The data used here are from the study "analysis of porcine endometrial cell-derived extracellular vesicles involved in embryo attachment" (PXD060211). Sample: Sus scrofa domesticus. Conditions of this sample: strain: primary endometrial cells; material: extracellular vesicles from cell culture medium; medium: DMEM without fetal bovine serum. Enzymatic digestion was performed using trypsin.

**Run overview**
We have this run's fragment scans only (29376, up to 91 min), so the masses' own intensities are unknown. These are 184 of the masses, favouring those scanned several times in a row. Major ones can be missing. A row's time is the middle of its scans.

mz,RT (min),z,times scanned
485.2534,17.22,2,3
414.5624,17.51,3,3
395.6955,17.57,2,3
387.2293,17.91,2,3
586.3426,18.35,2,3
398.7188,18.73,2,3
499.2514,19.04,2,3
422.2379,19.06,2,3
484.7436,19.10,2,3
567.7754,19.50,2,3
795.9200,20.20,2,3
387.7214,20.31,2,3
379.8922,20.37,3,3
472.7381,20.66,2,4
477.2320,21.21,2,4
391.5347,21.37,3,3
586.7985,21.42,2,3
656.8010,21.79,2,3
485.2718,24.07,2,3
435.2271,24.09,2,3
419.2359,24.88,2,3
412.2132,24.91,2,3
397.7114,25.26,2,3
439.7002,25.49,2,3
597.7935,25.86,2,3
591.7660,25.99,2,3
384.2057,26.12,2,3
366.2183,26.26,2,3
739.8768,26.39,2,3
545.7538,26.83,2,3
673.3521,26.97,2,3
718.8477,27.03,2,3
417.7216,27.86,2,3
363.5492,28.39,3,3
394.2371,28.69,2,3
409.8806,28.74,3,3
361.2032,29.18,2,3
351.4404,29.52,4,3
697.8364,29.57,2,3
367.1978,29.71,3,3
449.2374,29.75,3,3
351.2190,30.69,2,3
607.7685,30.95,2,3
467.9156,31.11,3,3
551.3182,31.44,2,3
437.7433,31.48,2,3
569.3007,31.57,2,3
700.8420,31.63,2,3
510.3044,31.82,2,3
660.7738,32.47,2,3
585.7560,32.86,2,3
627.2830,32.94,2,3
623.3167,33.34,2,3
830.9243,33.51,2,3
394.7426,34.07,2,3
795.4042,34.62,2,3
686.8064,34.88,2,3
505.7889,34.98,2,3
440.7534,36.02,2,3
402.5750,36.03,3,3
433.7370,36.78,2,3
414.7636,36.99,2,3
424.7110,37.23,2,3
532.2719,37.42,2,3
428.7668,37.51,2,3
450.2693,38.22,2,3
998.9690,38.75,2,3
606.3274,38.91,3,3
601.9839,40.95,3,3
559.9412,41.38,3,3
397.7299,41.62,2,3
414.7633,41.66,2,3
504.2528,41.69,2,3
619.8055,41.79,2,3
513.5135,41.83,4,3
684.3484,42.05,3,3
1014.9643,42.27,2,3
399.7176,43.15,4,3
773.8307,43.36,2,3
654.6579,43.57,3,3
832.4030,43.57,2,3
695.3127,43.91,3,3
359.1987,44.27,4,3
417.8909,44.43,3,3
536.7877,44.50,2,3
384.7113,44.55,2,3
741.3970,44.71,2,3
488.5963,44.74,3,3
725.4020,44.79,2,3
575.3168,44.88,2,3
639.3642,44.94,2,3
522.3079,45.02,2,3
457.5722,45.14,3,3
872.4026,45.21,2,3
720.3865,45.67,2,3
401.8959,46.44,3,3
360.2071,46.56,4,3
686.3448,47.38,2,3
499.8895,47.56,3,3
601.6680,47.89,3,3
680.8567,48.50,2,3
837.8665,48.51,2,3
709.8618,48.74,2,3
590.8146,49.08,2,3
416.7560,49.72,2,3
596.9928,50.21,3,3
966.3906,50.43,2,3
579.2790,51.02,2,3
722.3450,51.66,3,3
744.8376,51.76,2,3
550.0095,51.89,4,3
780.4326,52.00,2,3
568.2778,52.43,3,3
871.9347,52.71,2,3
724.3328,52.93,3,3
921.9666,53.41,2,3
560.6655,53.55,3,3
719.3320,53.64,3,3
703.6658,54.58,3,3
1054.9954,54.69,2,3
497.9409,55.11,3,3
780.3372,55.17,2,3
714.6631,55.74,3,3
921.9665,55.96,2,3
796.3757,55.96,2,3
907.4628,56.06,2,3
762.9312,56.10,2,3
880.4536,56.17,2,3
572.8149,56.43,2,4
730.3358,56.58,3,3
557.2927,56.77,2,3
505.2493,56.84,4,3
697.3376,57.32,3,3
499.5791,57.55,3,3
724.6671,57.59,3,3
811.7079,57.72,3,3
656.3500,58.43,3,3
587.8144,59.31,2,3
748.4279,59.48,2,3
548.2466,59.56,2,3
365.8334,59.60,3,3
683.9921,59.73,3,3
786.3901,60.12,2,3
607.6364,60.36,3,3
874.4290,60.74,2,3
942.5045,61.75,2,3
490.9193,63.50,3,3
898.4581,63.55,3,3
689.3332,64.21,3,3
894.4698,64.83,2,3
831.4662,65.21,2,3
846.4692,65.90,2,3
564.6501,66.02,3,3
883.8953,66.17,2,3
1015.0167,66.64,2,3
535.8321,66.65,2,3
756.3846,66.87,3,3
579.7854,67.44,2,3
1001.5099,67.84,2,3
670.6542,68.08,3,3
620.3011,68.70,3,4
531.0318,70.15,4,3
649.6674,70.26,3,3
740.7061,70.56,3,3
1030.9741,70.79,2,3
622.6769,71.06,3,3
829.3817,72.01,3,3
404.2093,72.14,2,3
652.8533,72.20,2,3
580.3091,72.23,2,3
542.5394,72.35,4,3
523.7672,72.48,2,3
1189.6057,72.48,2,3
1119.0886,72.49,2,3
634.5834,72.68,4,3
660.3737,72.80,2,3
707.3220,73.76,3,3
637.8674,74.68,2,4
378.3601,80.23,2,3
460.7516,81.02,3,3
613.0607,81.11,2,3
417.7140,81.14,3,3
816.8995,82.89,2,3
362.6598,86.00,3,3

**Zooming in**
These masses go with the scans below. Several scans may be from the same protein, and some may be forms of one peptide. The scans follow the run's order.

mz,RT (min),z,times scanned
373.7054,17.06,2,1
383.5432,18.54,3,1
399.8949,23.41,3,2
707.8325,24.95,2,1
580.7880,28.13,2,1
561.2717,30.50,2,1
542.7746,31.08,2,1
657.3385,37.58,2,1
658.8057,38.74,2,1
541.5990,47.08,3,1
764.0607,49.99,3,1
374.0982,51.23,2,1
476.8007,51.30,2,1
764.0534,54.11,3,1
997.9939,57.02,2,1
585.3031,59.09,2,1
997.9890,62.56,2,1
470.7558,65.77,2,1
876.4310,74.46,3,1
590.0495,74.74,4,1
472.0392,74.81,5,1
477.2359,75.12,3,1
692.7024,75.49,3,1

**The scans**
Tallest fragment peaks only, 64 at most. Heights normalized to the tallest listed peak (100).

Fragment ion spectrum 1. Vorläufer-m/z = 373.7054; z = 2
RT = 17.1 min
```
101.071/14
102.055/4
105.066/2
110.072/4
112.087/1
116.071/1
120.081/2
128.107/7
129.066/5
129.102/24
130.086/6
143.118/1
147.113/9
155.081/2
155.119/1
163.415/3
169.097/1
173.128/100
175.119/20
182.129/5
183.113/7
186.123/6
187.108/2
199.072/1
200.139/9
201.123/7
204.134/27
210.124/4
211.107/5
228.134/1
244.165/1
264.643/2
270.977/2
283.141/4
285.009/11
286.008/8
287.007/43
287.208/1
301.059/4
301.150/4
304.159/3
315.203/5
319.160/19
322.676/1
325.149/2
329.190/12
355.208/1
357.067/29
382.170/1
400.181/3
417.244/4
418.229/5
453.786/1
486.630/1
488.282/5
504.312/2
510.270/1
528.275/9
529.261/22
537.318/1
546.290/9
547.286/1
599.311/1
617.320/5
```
Labelled peaks:
y1+ 147.113
y2+ 204.134
y3+ 319.160
y4+ 418.229
y5+ 546.290
b2+ 201.123
y1-H2O+ 129.102
y1-NH3+ 130.086
y2-H2O+ 186.123
y2-NH3+ 187.108
y3-H2O+ 301.150
y5-H2O+ 528.275
y5-NH3+ 529.261
y5-H2O++ 264.643
b2-H2O+ 183.113
a2+ 173.128
internal QV-CO 200.139
internal QV 228.134
internal QVDG 400.181
imm Q 101.071
Rank 1: SIQVDGK (90%)

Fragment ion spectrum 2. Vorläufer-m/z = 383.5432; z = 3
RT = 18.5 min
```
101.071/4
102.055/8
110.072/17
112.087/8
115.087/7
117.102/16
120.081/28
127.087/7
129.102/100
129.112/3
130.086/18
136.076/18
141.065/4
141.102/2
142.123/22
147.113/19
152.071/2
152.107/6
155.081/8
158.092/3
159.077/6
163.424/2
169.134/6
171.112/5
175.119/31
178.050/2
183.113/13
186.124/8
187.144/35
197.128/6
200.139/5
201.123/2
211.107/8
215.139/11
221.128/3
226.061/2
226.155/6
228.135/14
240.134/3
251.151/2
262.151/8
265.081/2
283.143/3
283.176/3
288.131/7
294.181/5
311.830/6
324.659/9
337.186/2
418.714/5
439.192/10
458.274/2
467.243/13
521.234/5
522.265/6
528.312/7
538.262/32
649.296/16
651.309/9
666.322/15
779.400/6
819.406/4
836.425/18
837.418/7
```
Labelled peaks:
y1+ 147.113
y2+ 294.181
y4+ 522.265
y5+ 651.309
y6+ 779.400
y7+ 836.425
y7++ 418.714
y8++ 467.243
y8+++ 311.830
b2+ 215.139
y1-H2O+ 129.102
y1-NH3+ 130.086
y7-NH3+ 819.406
b2-H2O+ 197.128
b8-NH3+ 837.418
a2+ 187.144
internal PGK 283.176
imm E 102.055
imm F 120.081
Rank 1: ITPGKENNFK at M+1 (99%)

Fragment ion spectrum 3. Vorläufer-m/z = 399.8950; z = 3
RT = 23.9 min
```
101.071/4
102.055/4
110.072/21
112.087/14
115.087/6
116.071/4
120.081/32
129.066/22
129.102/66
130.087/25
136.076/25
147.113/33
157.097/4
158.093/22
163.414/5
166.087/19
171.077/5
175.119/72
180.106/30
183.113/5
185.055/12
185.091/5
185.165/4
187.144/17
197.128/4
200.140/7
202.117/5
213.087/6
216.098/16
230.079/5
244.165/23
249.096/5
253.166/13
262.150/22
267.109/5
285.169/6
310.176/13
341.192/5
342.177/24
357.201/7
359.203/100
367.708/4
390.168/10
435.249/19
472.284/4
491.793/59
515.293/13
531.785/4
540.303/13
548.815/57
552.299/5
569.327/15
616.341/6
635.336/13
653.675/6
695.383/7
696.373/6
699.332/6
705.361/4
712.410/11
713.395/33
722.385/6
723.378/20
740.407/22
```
Labelled peaks:
y1+ 175.119
y2+ 262.150
y3+ 359.203
y3++ 180.106
y5+ 515.293
y6+ 616.341
y7+ 713.395
y7++ 357.201
y8++ 435.249
y9++ 491.793
y10++ 548.815
b2+ 216.098
b7+ 740.407
y1-NH3+ 158.093
y3-H2O+ 341.192
y3-NH3+ 342.177
y7-H2O+ 695.383
y7-NH3+ 696.373
y10-NH3++ 540.303
b7-NH3+ 723.378
a7+ 712.410
internal GV-CO 129.102
internal GV 157.097
internal PS 185.091
internal VP 197.128
imm R-NH3 112.087
Rank 1: TNLRPTGVPSR (75%)

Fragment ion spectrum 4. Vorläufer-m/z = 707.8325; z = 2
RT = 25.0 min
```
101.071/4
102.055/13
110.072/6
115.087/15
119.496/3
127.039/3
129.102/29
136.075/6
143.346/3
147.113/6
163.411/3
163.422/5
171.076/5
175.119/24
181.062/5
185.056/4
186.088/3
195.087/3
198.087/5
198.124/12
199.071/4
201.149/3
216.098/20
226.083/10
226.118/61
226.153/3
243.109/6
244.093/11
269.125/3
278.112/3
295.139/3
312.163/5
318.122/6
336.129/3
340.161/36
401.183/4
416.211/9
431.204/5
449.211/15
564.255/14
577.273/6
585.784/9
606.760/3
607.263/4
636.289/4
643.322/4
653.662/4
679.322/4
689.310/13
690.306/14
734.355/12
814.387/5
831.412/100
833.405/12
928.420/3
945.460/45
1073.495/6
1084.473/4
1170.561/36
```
Labelled peaks:
y1+ 175.119
y4+ 564.255
y6+ 734.355
y7+ 831.412
y7++ 416.211
y8+ 945.460
y9+ 1073.495
y10+ 1170.561
y10++ 585.784
b2+ 244.093
y7-NH3+ 814.387
y8-NH3+ 928.420
y10-NH3++ 577.273
b2-H2O+ 226.083
a2+ 216.098
internal PQ-CO 198.124
internal PQ 226.118
internal QN 243.109
internal NPG 269.125
internal PQN 340.161
imm Q 101.071
imm E 102.055
Rank 1: NEPQNPGINC[+71.0371]TR at M+1 (90%)

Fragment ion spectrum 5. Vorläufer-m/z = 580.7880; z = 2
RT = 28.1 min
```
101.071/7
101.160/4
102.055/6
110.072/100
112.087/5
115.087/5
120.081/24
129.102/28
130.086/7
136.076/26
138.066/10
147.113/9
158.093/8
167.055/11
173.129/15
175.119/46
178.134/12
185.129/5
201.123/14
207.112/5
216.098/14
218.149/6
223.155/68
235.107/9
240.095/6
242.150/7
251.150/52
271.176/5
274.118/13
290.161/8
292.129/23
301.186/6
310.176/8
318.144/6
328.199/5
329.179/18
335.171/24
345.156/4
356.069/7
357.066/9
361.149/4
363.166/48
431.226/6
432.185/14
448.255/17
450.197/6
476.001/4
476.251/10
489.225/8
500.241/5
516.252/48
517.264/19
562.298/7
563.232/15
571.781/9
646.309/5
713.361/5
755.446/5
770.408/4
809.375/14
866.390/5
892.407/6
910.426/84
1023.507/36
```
Labelled peaks:
y1+ 175.119
y4+ 517.264
y5+ 646.309
y6+ 809.375
y7+ 910.426
y8+ 1023.507
b2+ 251.150
y1-NH3+ 158.093
y4-NH3+ 500.241
y7-H2O+ 892.407
a2+ 223.155
precursor-H2O++ 571.781
imm E 102.055
imm H 110.072
imm R-NH3 112.087
imm Y 136.076
Rank 1: HLTYENVER (99%)

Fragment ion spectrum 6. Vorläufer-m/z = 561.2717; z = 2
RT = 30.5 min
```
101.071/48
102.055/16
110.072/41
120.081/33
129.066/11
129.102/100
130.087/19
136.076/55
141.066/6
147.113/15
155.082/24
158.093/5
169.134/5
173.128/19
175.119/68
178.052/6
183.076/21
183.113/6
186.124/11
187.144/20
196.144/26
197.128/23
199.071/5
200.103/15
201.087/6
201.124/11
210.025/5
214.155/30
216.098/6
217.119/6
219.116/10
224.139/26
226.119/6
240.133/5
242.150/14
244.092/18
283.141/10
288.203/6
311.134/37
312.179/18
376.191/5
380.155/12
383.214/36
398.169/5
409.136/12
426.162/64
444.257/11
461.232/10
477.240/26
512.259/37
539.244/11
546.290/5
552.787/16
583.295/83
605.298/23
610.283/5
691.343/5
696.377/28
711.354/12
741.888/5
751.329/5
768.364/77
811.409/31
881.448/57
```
Labelled peaks:
y1+ 175.119
y2+ 312.179
y3+ 383.214
y4+ 512.259
y5+ 583.295
y6+ 696.377
y7+ 811.409
b2+ 183.076
b3+ 311.134
b4+ 426.162
b5+ 539.244
b6+ 610.283
y1-NH3+ 158.093
y8-H2O++ 461.232
b4-NH3+ 409.136
a2+ 155.082
a3+ 283.141
a4+ 398.169
imm Q 101.071
imm E 102.055
imm H 110.072
Rank 1: [Gln->pyro-Glu]-QAQDLAEAHR (99%)
Likely also present: QLIYQTNSR, charge 2, m/z 561.80; its peaks: b2+ 242.150, y3+ 376.191, y4+ 477.240, y5+ 605.298, y6+ 768.364, y7+ 881.448

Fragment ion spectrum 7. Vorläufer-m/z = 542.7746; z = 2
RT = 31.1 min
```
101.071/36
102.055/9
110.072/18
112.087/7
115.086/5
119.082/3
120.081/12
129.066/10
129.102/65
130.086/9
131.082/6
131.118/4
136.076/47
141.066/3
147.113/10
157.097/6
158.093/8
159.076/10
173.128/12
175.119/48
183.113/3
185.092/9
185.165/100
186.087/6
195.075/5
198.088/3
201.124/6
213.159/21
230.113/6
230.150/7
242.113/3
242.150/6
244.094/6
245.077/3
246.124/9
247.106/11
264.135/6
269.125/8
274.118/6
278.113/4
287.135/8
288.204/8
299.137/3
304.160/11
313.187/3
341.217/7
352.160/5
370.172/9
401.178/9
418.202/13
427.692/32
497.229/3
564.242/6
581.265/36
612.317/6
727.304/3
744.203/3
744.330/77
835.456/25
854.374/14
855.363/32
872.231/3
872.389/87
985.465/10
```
Labelled peaks:
y1+ 175.119
y2+ 304.160
y3+ 418.202
y4+ 581.265
y5+ 744.330
y6+ 872.389
y7+ 985.465
b2+ 213.159
b3+ 341.217
y1-NH3+ 158.093
y2-NH3+ 287.135
y3-NH3+ 401.178
y4-NH3+ 564.242
y5-NH3+ 727.304
y6-H2O+ 854.374
y6-NH3+ 855.363
y6-H2O++ 427.692
a2+ 185.165
internal IQ 242.150
internal NE 244.094
internal YN 278.113
imm Q 101.071
imm E 102.055
imm R-NH3 112.087
imm Y 136.076
Rank 1: VIQYYNER (99%)

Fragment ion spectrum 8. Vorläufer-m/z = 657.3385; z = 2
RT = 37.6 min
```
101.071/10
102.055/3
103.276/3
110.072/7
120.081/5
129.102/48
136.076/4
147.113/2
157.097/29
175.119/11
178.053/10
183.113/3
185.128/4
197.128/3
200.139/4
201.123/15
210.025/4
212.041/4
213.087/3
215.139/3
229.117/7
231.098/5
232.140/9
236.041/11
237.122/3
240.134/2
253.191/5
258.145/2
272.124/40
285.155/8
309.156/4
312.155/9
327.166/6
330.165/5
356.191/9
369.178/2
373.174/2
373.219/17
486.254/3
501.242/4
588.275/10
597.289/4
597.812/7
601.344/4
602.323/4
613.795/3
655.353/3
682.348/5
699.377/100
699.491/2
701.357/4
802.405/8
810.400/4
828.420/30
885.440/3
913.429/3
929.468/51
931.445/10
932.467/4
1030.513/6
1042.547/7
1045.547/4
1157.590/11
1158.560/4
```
Labelled peaks:
y1+ 175.119
y3+ 373.219
y5+ 602.323
y6+ 699.377
y7+ 828.420
y8+ 929.468
y9+ 1042.547
b2+ 157.097
b3+ 272.124
b5+ 486.254
y3-NH3+ 356.191
y6-NH3+ 682.348
b6-H2O+ 597.289
a2+ 129.102
internal LT-H2O 197.128
internal DL-CO 201.123
internal TE-H2O 213.087
internal LT 215.139
internal DL 229.117
internal TE 231.098
internal PTQ-H2O 309.156
internal DLT-H2O 312.155
internal PTQ 327.166
internal DLT 330.165
imm Q 101.071
imm E 102.055
Rank 1: GVDLTEPTQPTR (99%)

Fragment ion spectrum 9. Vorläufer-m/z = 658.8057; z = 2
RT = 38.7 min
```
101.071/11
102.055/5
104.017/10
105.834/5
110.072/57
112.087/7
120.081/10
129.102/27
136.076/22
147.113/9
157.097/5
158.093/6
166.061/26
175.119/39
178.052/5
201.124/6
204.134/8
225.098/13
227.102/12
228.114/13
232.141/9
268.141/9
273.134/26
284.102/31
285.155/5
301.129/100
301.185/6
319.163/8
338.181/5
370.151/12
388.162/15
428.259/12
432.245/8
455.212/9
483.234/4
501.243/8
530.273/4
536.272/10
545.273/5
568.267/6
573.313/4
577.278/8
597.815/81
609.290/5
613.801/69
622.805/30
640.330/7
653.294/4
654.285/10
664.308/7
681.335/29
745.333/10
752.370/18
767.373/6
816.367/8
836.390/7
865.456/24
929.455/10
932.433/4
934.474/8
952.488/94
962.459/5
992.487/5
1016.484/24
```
Labelled peaks:
y1+ 175.119
y2+ 338.181
y5+ 745.333
y7+ 929.455
y8+ 1016.484
y9++ 577.278
b2+ 301.129
b3+ 388.162
b4+ 501.243
b7+ 816.367
y1-NH3+ 158.093
y5-CH4SO+ 681.335
y6-CH4SO+ 752.370
y7-CH4SO+ 865.456
y8-CH4SO+ 952.488
y9-CH4SO++ 545.273
y9-H2O++ 568.267
b3-H2O+ 370.151
b4-H2O+ 483.234
a2+ 273.134
imm H 110.072
imm R-NH3 112.087
imm Y 136.076
Rank 1: YHSLAPM[Oxidation]YYR (99%)

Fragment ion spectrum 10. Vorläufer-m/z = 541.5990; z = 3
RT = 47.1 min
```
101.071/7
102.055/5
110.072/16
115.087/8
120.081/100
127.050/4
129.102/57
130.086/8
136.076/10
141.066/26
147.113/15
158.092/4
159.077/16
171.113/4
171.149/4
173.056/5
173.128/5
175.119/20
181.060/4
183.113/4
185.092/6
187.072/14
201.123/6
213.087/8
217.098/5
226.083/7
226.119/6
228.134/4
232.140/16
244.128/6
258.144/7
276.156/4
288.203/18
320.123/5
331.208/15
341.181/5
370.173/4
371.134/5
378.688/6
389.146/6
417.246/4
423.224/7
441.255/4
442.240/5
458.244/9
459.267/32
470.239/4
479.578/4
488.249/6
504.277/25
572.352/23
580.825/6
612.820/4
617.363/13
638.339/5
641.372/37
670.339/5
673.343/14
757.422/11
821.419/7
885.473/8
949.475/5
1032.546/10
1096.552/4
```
Labelled peaks:
y1+ 175.119
y2+ 288.203
y3+ 417.246
y4+ 504.277
y5+ 617.363
y7+ 821.419
y8+ 949.475
y9+ 1096.552
y10++ 612.820
y11++ 670.339
y12+++ 479.578
b2+ 187.072
y1-NH3+ 158.092
y4-NH3++ 244.128
y7-CH4SO+ 757.422
y9-CH4SO+ 1032.546
y10-CH4SO++ 580.825
y11-CH4SO++ 638.339
a2+ 159.077
internal PDK 341.181
internal PDKF 488.249
imm Q 101.071
imm E 102.055
imm F 120.081
Rank 1: ADPDKFQGM[Oxidation]ISELR (99%)

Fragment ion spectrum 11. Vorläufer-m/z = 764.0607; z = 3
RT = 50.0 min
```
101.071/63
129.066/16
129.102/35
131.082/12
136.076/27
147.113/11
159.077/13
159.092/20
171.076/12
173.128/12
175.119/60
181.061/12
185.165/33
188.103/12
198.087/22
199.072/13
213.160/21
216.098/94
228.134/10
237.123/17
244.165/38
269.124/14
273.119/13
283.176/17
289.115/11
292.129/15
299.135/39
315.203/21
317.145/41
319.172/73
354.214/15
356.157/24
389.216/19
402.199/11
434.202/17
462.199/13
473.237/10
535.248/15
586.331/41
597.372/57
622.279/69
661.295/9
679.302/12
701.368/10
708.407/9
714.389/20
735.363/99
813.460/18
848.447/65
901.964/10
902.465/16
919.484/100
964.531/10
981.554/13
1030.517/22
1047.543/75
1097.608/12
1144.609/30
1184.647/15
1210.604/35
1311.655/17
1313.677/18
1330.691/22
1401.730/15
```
Labelled peaks:
y1+ 147.113
y2+ 244.165
y3+ 315.203
y6+ 597.372
y9+ 981.554
y10+ 1144.609
y11+ 1330.691
y12+ 1401.730
y12++ 701.368
b2+ 159.077
b5+ 473.237
y1-H2O+ 129.102
y7-NH3+ 708.407
y11-NH3+ 1313.677
b3-H2O+ 269.124
b4-H2O+ 356.157
a2+ 131.082
internal PGK 283.176
internal PGKA 354.214
internal SQSV 402.199
imm Q 101.071
imm Y 136.076
imm W 159.092
Rank 1: ASQSVSSELAWYQQQPGKAPK (90%)
Likely also present: TNTYQAILSTDGSR, charge 2, m/z 763.88; its peaks: y1+ 175.119, b2+ 216.098, b3+ 317.145, y3+ 319.172, y4+ 434.202, y5+ 535.248, y6+ 622.279, b6+ 679.302, y7+ 735.363, y8+ 848.447, y9+ 919.484, y10+ 1047.543, y11+ 1210.604, y12+ 1311.655

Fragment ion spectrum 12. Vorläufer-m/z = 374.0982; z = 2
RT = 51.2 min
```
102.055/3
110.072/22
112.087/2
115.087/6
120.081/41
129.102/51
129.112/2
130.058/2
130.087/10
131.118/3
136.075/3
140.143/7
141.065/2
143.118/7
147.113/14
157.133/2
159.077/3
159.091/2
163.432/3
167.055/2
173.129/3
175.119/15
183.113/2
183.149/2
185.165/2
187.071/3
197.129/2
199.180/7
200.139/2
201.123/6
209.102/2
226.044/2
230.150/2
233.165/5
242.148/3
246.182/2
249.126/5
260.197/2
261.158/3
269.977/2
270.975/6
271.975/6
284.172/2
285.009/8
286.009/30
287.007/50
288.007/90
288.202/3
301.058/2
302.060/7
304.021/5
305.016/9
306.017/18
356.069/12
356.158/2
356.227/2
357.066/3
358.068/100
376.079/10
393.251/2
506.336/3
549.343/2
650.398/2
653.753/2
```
Labelled peaks: no ion series assigned
Rank 1: no confident match

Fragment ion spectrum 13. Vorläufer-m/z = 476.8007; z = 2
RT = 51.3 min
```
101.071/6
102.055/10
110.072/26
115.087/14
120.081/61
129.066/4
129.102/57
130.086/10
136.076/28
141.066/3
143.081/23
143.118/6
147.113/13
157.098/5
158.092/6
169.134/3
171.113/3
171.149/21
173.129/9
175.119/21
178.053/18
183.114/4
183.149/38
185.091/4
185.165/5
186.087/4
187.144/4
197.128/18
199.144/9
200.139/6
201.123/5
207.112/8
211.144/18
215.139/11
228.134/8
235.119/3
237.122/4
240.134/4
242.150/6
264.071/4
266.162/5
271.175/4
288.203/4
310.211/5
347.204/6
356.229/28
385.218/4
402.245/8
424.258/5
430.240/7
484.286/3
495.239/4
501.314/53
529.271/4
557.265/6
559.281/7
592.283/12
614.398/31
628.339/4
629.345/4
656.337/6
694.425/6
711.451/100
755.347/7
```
Labelled peaks:
y1+ 175.119
y2+ 288.203
y3+ 402.245
y4+ 501.314
y5+ 614.398
y6+ 711.451
y6++ 356.229
b2+ 143.081
b3+ 242.150
y1-NH3+ 158.092
y2-NH3+ 271.175
y3-NH3+ 385.218
y4-NH3+ 484.286
y6-NH3+ 694.425
a2+ 115.087
internal VPI 310.211
internal PIVN 424.258
Rank 1: AAVPIVNLR (99%)

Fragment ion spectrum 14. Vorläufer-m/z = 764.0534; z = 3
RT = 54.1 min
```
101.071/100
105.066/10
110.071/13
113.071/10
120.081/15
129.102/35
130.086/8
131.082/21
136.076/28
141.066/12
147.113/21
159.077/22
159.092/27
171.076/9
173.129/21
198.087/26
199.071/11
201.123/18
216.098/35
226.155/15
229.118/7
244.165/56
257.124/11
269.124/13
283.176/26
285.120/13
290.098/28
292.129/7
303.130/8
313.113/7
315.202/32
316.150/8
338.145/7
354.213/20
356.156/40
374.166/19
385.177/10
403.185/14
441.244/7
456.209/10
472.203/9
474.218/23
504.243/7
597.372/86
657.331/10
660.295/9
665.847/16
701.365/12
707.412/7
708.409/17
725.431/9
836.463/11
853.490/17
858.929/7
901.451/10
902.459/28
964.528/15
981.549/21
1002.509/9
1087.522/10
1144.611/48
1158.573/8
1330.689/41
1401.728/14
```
Same precursor as scan 11, but 4 min later. Shared peaks include that scan's y2+, y3+, y6+, y9+, y10+, y11+, y12+ and y12++.
Labelled peaks:
y1+ 147.113
y2+ 244.165
y3+ 315.202
y6+ 597.372
y7+ 725.431
y8+ 853.490
y9+ 981.549
y10+ 1144.611
y11+ 1330.689
y11++ 665.847
y12+ 1401.728
y12++ 701.365
y18++ 1002.509
b2+ 159.077
b4+ 374.166
y1-H2O+ 129.102
y1-NH3+ 130.086
y2-H2O+ 226.155
y7-NH3+ 708.409
y8-NH3+ 836.463
y9-NH3+ 964.528
y11-NH3++ 657.331
b2-H2O+ 141.066
b3-H2O+ 269.124
b4-H2O+ 356.156
b5-NH3+ 456.209
a2+ 131.082
internal SQ-H2O 198.087
internal SQ 216.098
internal QQ 257.124
internal PGK 283.176
internal SQS-H2O 285.120
internal YQ 292.129
internal SQS 303.130
internal PGKA 354.213
internal VSSE 403.185
imm Q 101.071
imm Y 136.076
imm W 159.092
Rank 1: ASQSVSSELAWYQQQPGKAPK (99%)

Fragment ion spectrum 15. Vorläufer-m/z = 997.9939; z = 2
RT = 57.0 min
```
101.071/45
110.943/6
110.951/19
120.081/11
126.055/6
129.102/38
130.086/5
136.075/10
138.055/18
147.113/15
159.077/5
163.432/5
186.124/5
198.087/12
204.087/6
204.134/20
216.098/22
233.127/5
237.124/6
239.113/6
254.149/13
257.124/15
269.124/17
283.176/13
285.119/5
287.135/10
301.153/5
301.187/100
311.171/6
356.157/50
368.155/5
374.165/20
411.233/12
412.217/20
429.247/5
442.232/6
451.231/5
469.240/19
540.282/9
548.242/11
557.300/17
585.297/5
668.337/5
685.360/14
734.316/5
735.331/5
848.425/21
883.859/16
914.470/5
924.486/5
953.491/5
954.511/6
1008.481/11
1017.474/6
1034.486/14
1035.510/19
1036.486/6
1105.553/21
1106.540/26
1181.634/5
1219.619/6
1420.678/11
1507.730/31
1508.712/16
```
Labelled peaks:
y1+ 147.113
y2+ 204.134
y3+ 301.187
y4+ 429.247
y5+ 557.300
y6+ 685.360
y7+ 848.425
y8+ 1034.486
y9+ 1105.553
b2+ 159.077
b3+ 287.135
b4+ 374.165
y1-H2O+ 129.102
y1-NH3+ 130.086
y2-H2O+ 186.124
y3-H2O+ 283.176
y4-H2O+ 411.233
y4-NH3+ 412.217
y5-NH3+ 540.282
y6-NH3+ 668.337
y8-NH3+ 1017.474
b3-H2O+ 269.124
b4-H2O+ 356.157
internal SQ-H2O 198.087
internal SQ 216.098
internal QQ 257.124
internal YQQQ 548.242
imm Q 101.071
imm Y 136.075
Rank 1: ASQSVSSELAWYQQQPGK at M+1 (90%)

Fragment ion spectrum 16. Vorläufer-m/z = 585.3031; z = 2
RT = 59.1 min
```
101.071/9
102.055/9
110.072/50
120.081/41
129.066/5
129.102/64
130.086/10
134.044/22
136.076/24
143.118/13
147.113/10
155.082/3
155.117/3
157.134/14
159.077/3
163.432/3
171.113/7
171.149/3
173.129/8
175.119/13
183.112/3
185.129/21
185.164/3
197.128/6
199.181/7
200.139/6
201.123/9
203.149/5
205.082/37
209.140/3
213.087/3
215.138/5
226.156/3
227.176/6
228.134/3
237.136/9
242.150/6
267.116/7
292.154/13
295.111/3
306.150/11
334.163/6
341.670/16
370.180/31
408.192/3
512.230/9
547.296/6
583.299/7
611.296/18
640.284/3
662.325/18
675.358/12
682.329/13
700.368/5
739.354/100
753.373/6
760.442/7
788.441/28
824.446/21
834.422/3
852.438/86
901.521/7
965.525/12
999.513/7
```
Labelled peaks:
y1+ 134.044
y2+ 205.082
b2+ 237.136
b5+ 512.230
b6+ 611.296
b6++ 306.150
b7+ 682.329
b7++ 341.670
b8+ 739.354
b8++ 370.180
b9+ 852.438
b10+ 965.525
b6-CH4SO+ 547.296
b8-CH4SO+ 675.358
b9-CH4SO+ 788.441
b9-H2O+ 834.422
b10-CH4SO+ 901.521
a2+ 209.140
a6+ 583.299
a9+ 824.446
internal AG-CO 101.071
internal AG 129.066
internal AV-CO 143.118
internal LA-CO 157.134
internal AV 171.113
internal LA 185.129
internal LL-CO 199.181
internal LL 227.176
internal VAG 228.134
internal AVA 242.150
imm H 110.072
Rank 1: HVGM[Oxidation]AVAGLLAD (99%)

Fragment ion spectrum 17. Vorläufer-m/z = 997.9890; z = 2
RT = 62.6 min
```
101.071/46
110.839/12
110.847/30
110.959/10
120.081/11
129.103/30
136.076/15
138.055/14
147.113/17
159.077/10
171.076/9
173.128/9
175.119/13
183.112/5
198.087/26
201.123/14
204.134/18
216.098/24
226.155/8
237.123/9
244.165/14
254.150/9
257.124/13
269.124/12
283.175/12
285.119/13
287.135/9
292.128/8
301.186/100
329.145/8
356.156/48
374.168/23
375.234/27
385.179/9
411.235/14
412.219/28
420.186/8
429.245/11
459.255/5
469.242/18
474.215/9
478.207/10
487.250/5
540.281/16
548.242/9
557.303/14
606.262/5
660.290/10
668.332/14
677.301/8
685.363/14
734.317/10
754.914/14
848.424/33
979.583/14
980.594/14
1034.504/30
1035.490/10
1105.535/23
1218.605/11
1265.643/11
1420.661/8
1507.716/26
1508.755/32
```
Labelled peaks:
y1+ 147.113
y2+ 204.134
y3+ 301.186
y4+ 429.245
y5+ 557.303
y6+ 685.363
y7+ 848.424
y8+ 1034.504
y9+ 1105.535
b2+ 159.077
b3+ 287.135
b4+ 374.168
y1-H2O+ 129.103
y3-H2O+ 283.175
y4-H2O+ 411.235
y4-NH3+ 412.219
y5-NH3+ 540.281
y6-NH3+ 668.332
b3-H2O+ 269.124
b4-H2O+ 356.156
internal SQ-H2O 198.087
internal SQ 216.098
internal QQ 257.124
internal YQ 292.128
internal QQQ 385.179
internal YQQ 420.186
internal WYQ 478.207
internal YQQQ 548.242
internal WYQQ 606.262
imm Q 101.071
imm Y 136.076
Rank 1: ASQSVSSELAWYQQQPGK at M+1 (99%)

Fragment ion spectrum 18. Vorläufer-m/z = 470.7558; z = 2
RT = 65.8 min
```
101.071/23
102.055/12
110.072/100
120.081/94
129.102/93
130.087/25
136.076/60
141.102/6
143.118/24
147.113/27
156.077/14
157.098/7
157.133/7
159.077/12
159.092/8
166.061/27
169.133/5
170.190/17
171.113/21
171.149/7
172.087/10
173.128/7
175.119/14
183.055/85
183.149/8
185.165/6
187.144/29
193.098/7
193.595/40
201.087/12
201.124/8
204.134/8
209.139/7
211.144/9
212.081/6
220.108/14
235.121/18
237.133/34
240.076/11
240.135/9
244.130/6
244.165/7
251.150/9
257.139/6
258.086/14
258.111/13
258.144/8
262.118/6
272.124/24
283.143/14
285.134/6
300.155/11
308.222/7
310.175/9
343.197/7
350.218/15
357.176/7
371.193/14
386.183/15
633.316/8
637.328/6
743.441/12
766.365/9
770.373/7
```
Labelled peaks: no ion series assigned
Rank 1: unknown

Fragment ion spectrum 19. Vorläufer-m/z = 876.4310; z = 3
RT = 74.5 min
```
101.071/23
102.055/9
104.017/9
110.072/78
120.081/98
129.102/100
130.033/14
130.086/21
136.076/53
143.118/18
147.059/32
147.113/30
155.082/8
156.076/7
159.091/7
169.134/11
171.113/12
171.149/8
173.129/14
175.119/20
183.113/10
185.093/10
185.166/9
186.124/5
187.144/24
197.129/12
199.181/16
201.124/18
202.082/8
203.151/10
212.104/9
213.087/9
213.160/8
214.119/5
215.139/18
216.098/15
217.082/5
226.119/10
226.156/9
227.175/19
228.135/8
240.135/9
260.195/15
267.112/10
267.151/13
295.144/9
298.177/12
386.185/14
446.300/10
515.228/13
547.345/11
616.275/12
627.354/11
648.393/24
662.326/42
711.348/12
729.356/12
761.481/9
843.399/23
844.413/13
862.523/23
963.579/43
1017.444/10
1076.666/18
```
Labelled peaks:
y1+ 147.113
y2+ 260.195
y4+ 446.300
y5+ 547.345
y6+ 648.393
y7+ 761.481
y8+ 862.523
y9+ 963.579
y10+ 1076.666
b3+ 386.185
b4+ 515.228
b5+ 616.275
b6+ 729.356
b7+ 843.399
b8+ 1017.444
y1-H2O+ 129.102
y1-NH3+ 130.086
y4-NH3++ 215.139
b6-H2O+ 711.348
internal VL-CO 185.166
internal VL 213.160
internal N[+0.9840]T 217.082
internal LN 228.135
imm E 102.055
imm H 110.072
imm F 120.081
Rank 1: TFHETLNC[+71.0371]C[+71.0371]GSN[+0.9840]TLTTLTTSVLK (45%); or TFHETLNC[+71.0371]C[+71.0371]GSNTLTTLTTSVLK at M+1 (45%)
A deamidated peptide is hard to tell from a heavier isotope of the unmodified one.

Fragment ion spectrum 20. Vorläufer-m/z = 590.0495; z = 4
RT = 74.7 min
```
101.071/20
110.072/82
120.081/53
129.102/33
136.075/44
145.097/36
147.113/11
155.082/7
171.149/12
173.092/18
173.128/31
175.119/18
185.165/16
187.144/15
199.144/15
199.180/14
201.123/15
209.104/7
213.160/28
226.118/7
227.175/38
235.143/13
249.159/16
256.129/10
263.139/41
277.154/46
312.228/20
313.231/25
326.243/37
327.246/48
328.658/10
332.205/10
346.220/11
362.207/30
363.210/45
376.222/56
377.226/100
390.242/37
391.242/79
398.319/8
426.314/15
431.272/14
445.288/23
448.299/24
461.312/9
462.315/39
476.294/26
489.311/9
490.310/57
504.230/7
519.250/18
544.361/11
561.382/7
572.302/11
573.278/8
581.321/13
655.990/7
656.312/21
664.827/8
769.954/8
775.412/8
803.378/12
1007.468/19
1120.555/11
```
Labelled peaks:
y1+ 175.119
y4+ 519.250
y5+ 656.312
y5++ 328.658
y6+ 803.378
y8+ 1007.468
y8++ 504.230
y9+ 1120.555
y11++ 664.827
y14+++ 573.278
b2+ 173.092
b17+++ 655.990
b2-H2O+ 155.082
b3-H2O+ 256.129
a2+ 145.097
imm Q 101.071
imm H 110.072
imm F 120.081
Rank 1: TATVQHEFLHALGFFHEQSR at M+2 (98%)

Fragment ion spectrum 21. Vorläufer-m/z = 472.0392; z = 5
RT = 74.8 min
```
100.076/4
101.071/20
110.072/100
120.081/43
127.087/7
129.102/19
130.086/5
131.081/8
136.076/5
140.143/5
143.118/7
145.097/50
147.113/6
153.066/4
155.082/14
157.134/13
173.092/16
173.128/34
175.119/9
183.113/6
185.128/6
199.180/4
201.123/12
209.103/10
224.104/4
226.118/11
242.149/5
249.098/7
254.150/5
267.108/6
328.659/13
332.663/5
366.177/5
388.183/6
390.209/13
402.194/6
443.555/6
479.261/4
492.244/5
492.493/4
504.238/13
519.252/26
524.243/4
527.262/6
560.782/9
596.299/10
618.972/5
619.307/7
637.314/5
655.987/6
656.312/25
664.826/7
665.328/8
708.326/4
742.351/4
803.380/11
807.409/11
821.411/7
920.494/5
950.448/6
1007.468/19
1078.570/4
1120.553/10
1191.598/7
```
Labelled peaks:
y1+ 175.119
y3+ 390.209
y4+ 519.252
y5+ 656.312
y5++ 328.659
y6+ 803.380
y6++ 402.194
y7+ 950.448
y8+ 1007.468
y8++ 504.238
y9+ 1120.553
y9++ 560.782
y10+ 1191.598
y10++ 596.299
y11++ 664.826
y11+++ 443.555
y15+++ 618.972
b2+ 173.092
b17+++ 655.987
b2-H2O+ 155.082
a2+ 145.097
internal AL-CO 157.134
internal TV-CO 173.128
internal TV-H2O 183.113
internal AL 185.128
internal TV 201.123
internal HA 209.103
internal ALG 242.149
internal HE-H2O 249.098
internal HE 267.108
internal HEFL 527.262
imm Q 101.071
imm H 110.072
imm F 120.081
y15+++ isotope 619.307
y11++ isotope 665.328
Rank 1: TATVQHEFLHALGFFHEQSR at M+1 (98%)

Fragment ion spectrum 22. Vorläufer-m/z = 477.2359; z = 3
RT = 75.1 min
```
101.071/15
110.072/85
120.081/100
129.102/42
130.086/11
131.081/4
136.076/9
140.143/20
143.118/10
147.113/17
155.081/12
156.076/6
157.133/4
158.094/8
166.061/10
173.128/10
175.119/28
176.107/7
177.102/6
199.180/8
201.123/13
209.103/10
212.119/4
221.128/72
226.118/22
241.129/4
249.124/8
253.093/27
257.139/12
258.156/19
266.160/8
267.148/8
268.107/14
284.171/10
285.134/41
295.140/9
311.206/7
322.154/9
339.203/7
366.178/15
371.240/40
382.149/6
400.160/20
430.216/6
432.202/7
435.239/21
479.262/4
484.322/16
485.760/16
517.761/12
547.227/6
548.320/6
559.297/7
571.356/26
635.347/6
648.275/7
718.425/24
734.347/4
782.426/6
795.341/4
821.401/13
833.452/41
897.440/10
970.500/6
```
Labelled peaks:
y1+ 175.119
y2+ 322.154
y3+ 435.239
y4+ 548.320
y5+ 635.347
y6+ 782.426
y7+ 897.440
y8++ 517.761
b2+ 249.124
b5+ 648.275
b6+ 795.341
y1-NH3+ 158.094
y2-CH4SO+ 258.156
y3-CH4SO+ 371.240
y4-CH4SO+ 484.322
y5-CH4SO+ 571.356
y6-CH4SO+ 718.425
y7-CH4SO+ 833.452
y8-CH4SO++ 485.760
a2+ 221.128
internal FHD 400.160
internal FFH 432.202
internal FFHD 547.227
imm H 110.072
imm F 120.081
Rank 1: TFFHDFSLLM[Oxidation]R (99%)

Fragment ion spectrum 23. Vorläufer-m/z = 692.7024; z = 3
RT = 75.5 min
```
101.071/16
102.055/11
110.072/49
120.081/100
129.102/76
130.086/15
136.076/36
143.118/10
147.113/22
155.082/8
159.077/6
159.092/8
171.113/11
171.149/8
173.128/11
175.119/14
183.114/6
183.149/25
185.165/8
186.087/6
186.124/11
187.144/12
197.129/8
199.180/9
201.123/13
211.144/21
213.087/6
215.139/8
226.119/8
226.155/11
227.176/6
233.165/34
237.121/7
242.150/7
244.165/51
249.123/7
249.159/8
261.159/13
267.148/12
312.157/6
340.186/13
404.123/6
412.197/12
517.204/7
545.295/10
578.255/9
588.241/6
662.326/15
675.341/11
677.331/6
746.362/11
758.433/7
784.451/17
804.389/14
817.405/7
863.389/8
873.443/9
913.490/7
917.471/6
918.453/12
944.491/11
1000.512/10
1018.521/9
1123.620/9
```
Labelled peaks:
y1+ 147.113
y2+ 244.165
y7+ 873.443
y8+ 944.491
b6+ 675.341
b7+ 804.389
b8+ 917.471
b9+ 1018.521
b13++ 746.362
y1-H2O+ 129.102
y1-NH3+ 130.086
y2-H2O+ 226.155
b3-H2O++ 186.124
b9-H2O+ 1000.512
internal DC[+71.0371]N 404.123
internal DC[+71.0371]NL 517.204
imm E 102.055
imm F 120.081
Rank 1: KFLDGNELTLADC[+71.0371]NLLPK at M+1 (90%)

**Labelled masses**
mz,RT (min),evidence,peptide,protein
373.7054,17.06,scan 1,SIQVDGK,RAB11A
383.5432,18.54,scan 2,ITPGKENNFK at M+1,MEP1B
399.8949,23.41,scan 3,TNLRPTGVPSR (uncertain),-
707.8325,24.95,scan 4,NEPQNPGINC[+71.0371]TR at M+1,RAB5A
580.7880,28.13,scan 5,HLTYENVER,RAB11A
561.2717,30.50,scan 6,[Gln->pyro-Glu]-QAQDLAEAHR,PSMD9
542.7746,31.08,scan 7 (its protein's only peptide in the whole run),VIQYYNER,Apolipoprotein F (A0A4X1W2H9) (rests on one peptide)
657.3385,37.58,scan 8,GVDLTEPTQPTR,RAB5A
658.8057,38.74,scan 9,YHSLAPM[Oxidation]YYR,RAB5A
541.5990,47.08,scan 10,ADPDKFQGM[Oxidation]ISELR,COL18A1
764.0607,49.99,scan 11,ASQSVSSELAWYQQQPGKAPK,Ig-like domain-containing protein (A0A8D0ZE18)
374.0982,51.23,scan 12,no label,-
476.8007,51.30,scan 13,AAVPIVNLR,COL18A1
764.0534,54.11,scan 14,ASQSVSSELAWYQQQPGKAPK,Ig-like domain-containing protein (A0A8D0ZE18)
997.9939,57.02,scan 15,ASQSVSSELAWYQQQPGK at M+1,Ig-like domain-containing protein (A0A8D0ZE18)
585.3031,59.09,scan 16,HVGM[Oxidation]AVAGLLAD,PSMA3
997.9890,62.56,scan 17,ASQSVSSELAWYQQQPGK at M+1,Ig-like domain-containing protein (A0A8D0ZE18)
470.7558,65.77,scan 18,no label,-
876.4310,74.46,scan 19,TFHETLNC[+71.0371]C[+71.0371]GSN[+0.9840]TLTTLTTSVLK (uncertain),CD81
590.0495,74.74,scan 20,TATVQHEFLHALGFFHEQSR at M+2,MEP1B
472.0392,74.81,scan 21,TATVQHEFLHALGFFHEQSR at M+1,MEP1B
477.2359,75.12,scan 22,TFFHDFSLLM[Oxidation]R,COL18A1
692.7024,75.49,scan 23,KFLDGNELTLADC[+71.0371]NLLPK at M+1,CLIC1

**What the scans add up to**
- Scans 1 and 5: 2 peptides of Ras-related protein Rab-11A (RAB11A, Q52NJ1). These scans cover residues 52-58 and 96-104 of its 216 residues.
- Scans 2, 20 and 21: 2 peptides of Meprin A subunit (MEP1B, A0A8D0MQI0). These scans cover residues 147-166 and 180-189 of its 701 residues.
- Scans 4, 8 and 9: 3 peptides of Ras-related protein Rab-5A (RAB5A, Q06AU6). These scans cover residues 82-91, 184-195 and 198-209 of its 215 residues.
- Scans 10, 13 and 22: 3 peptides of Collagen alpha-1(XVIII) chain (COL18A1, A0A286ZIL9). These scans cover residues 512-522, 636-649 and 1638-1646 of its 1755 residues.
- Scans 11, 14, 15 and 17: 2 peptides of Ig-like domain-containing protein (A0A8D0ZE18). These scans cover residues 53-73 of its 225 residues.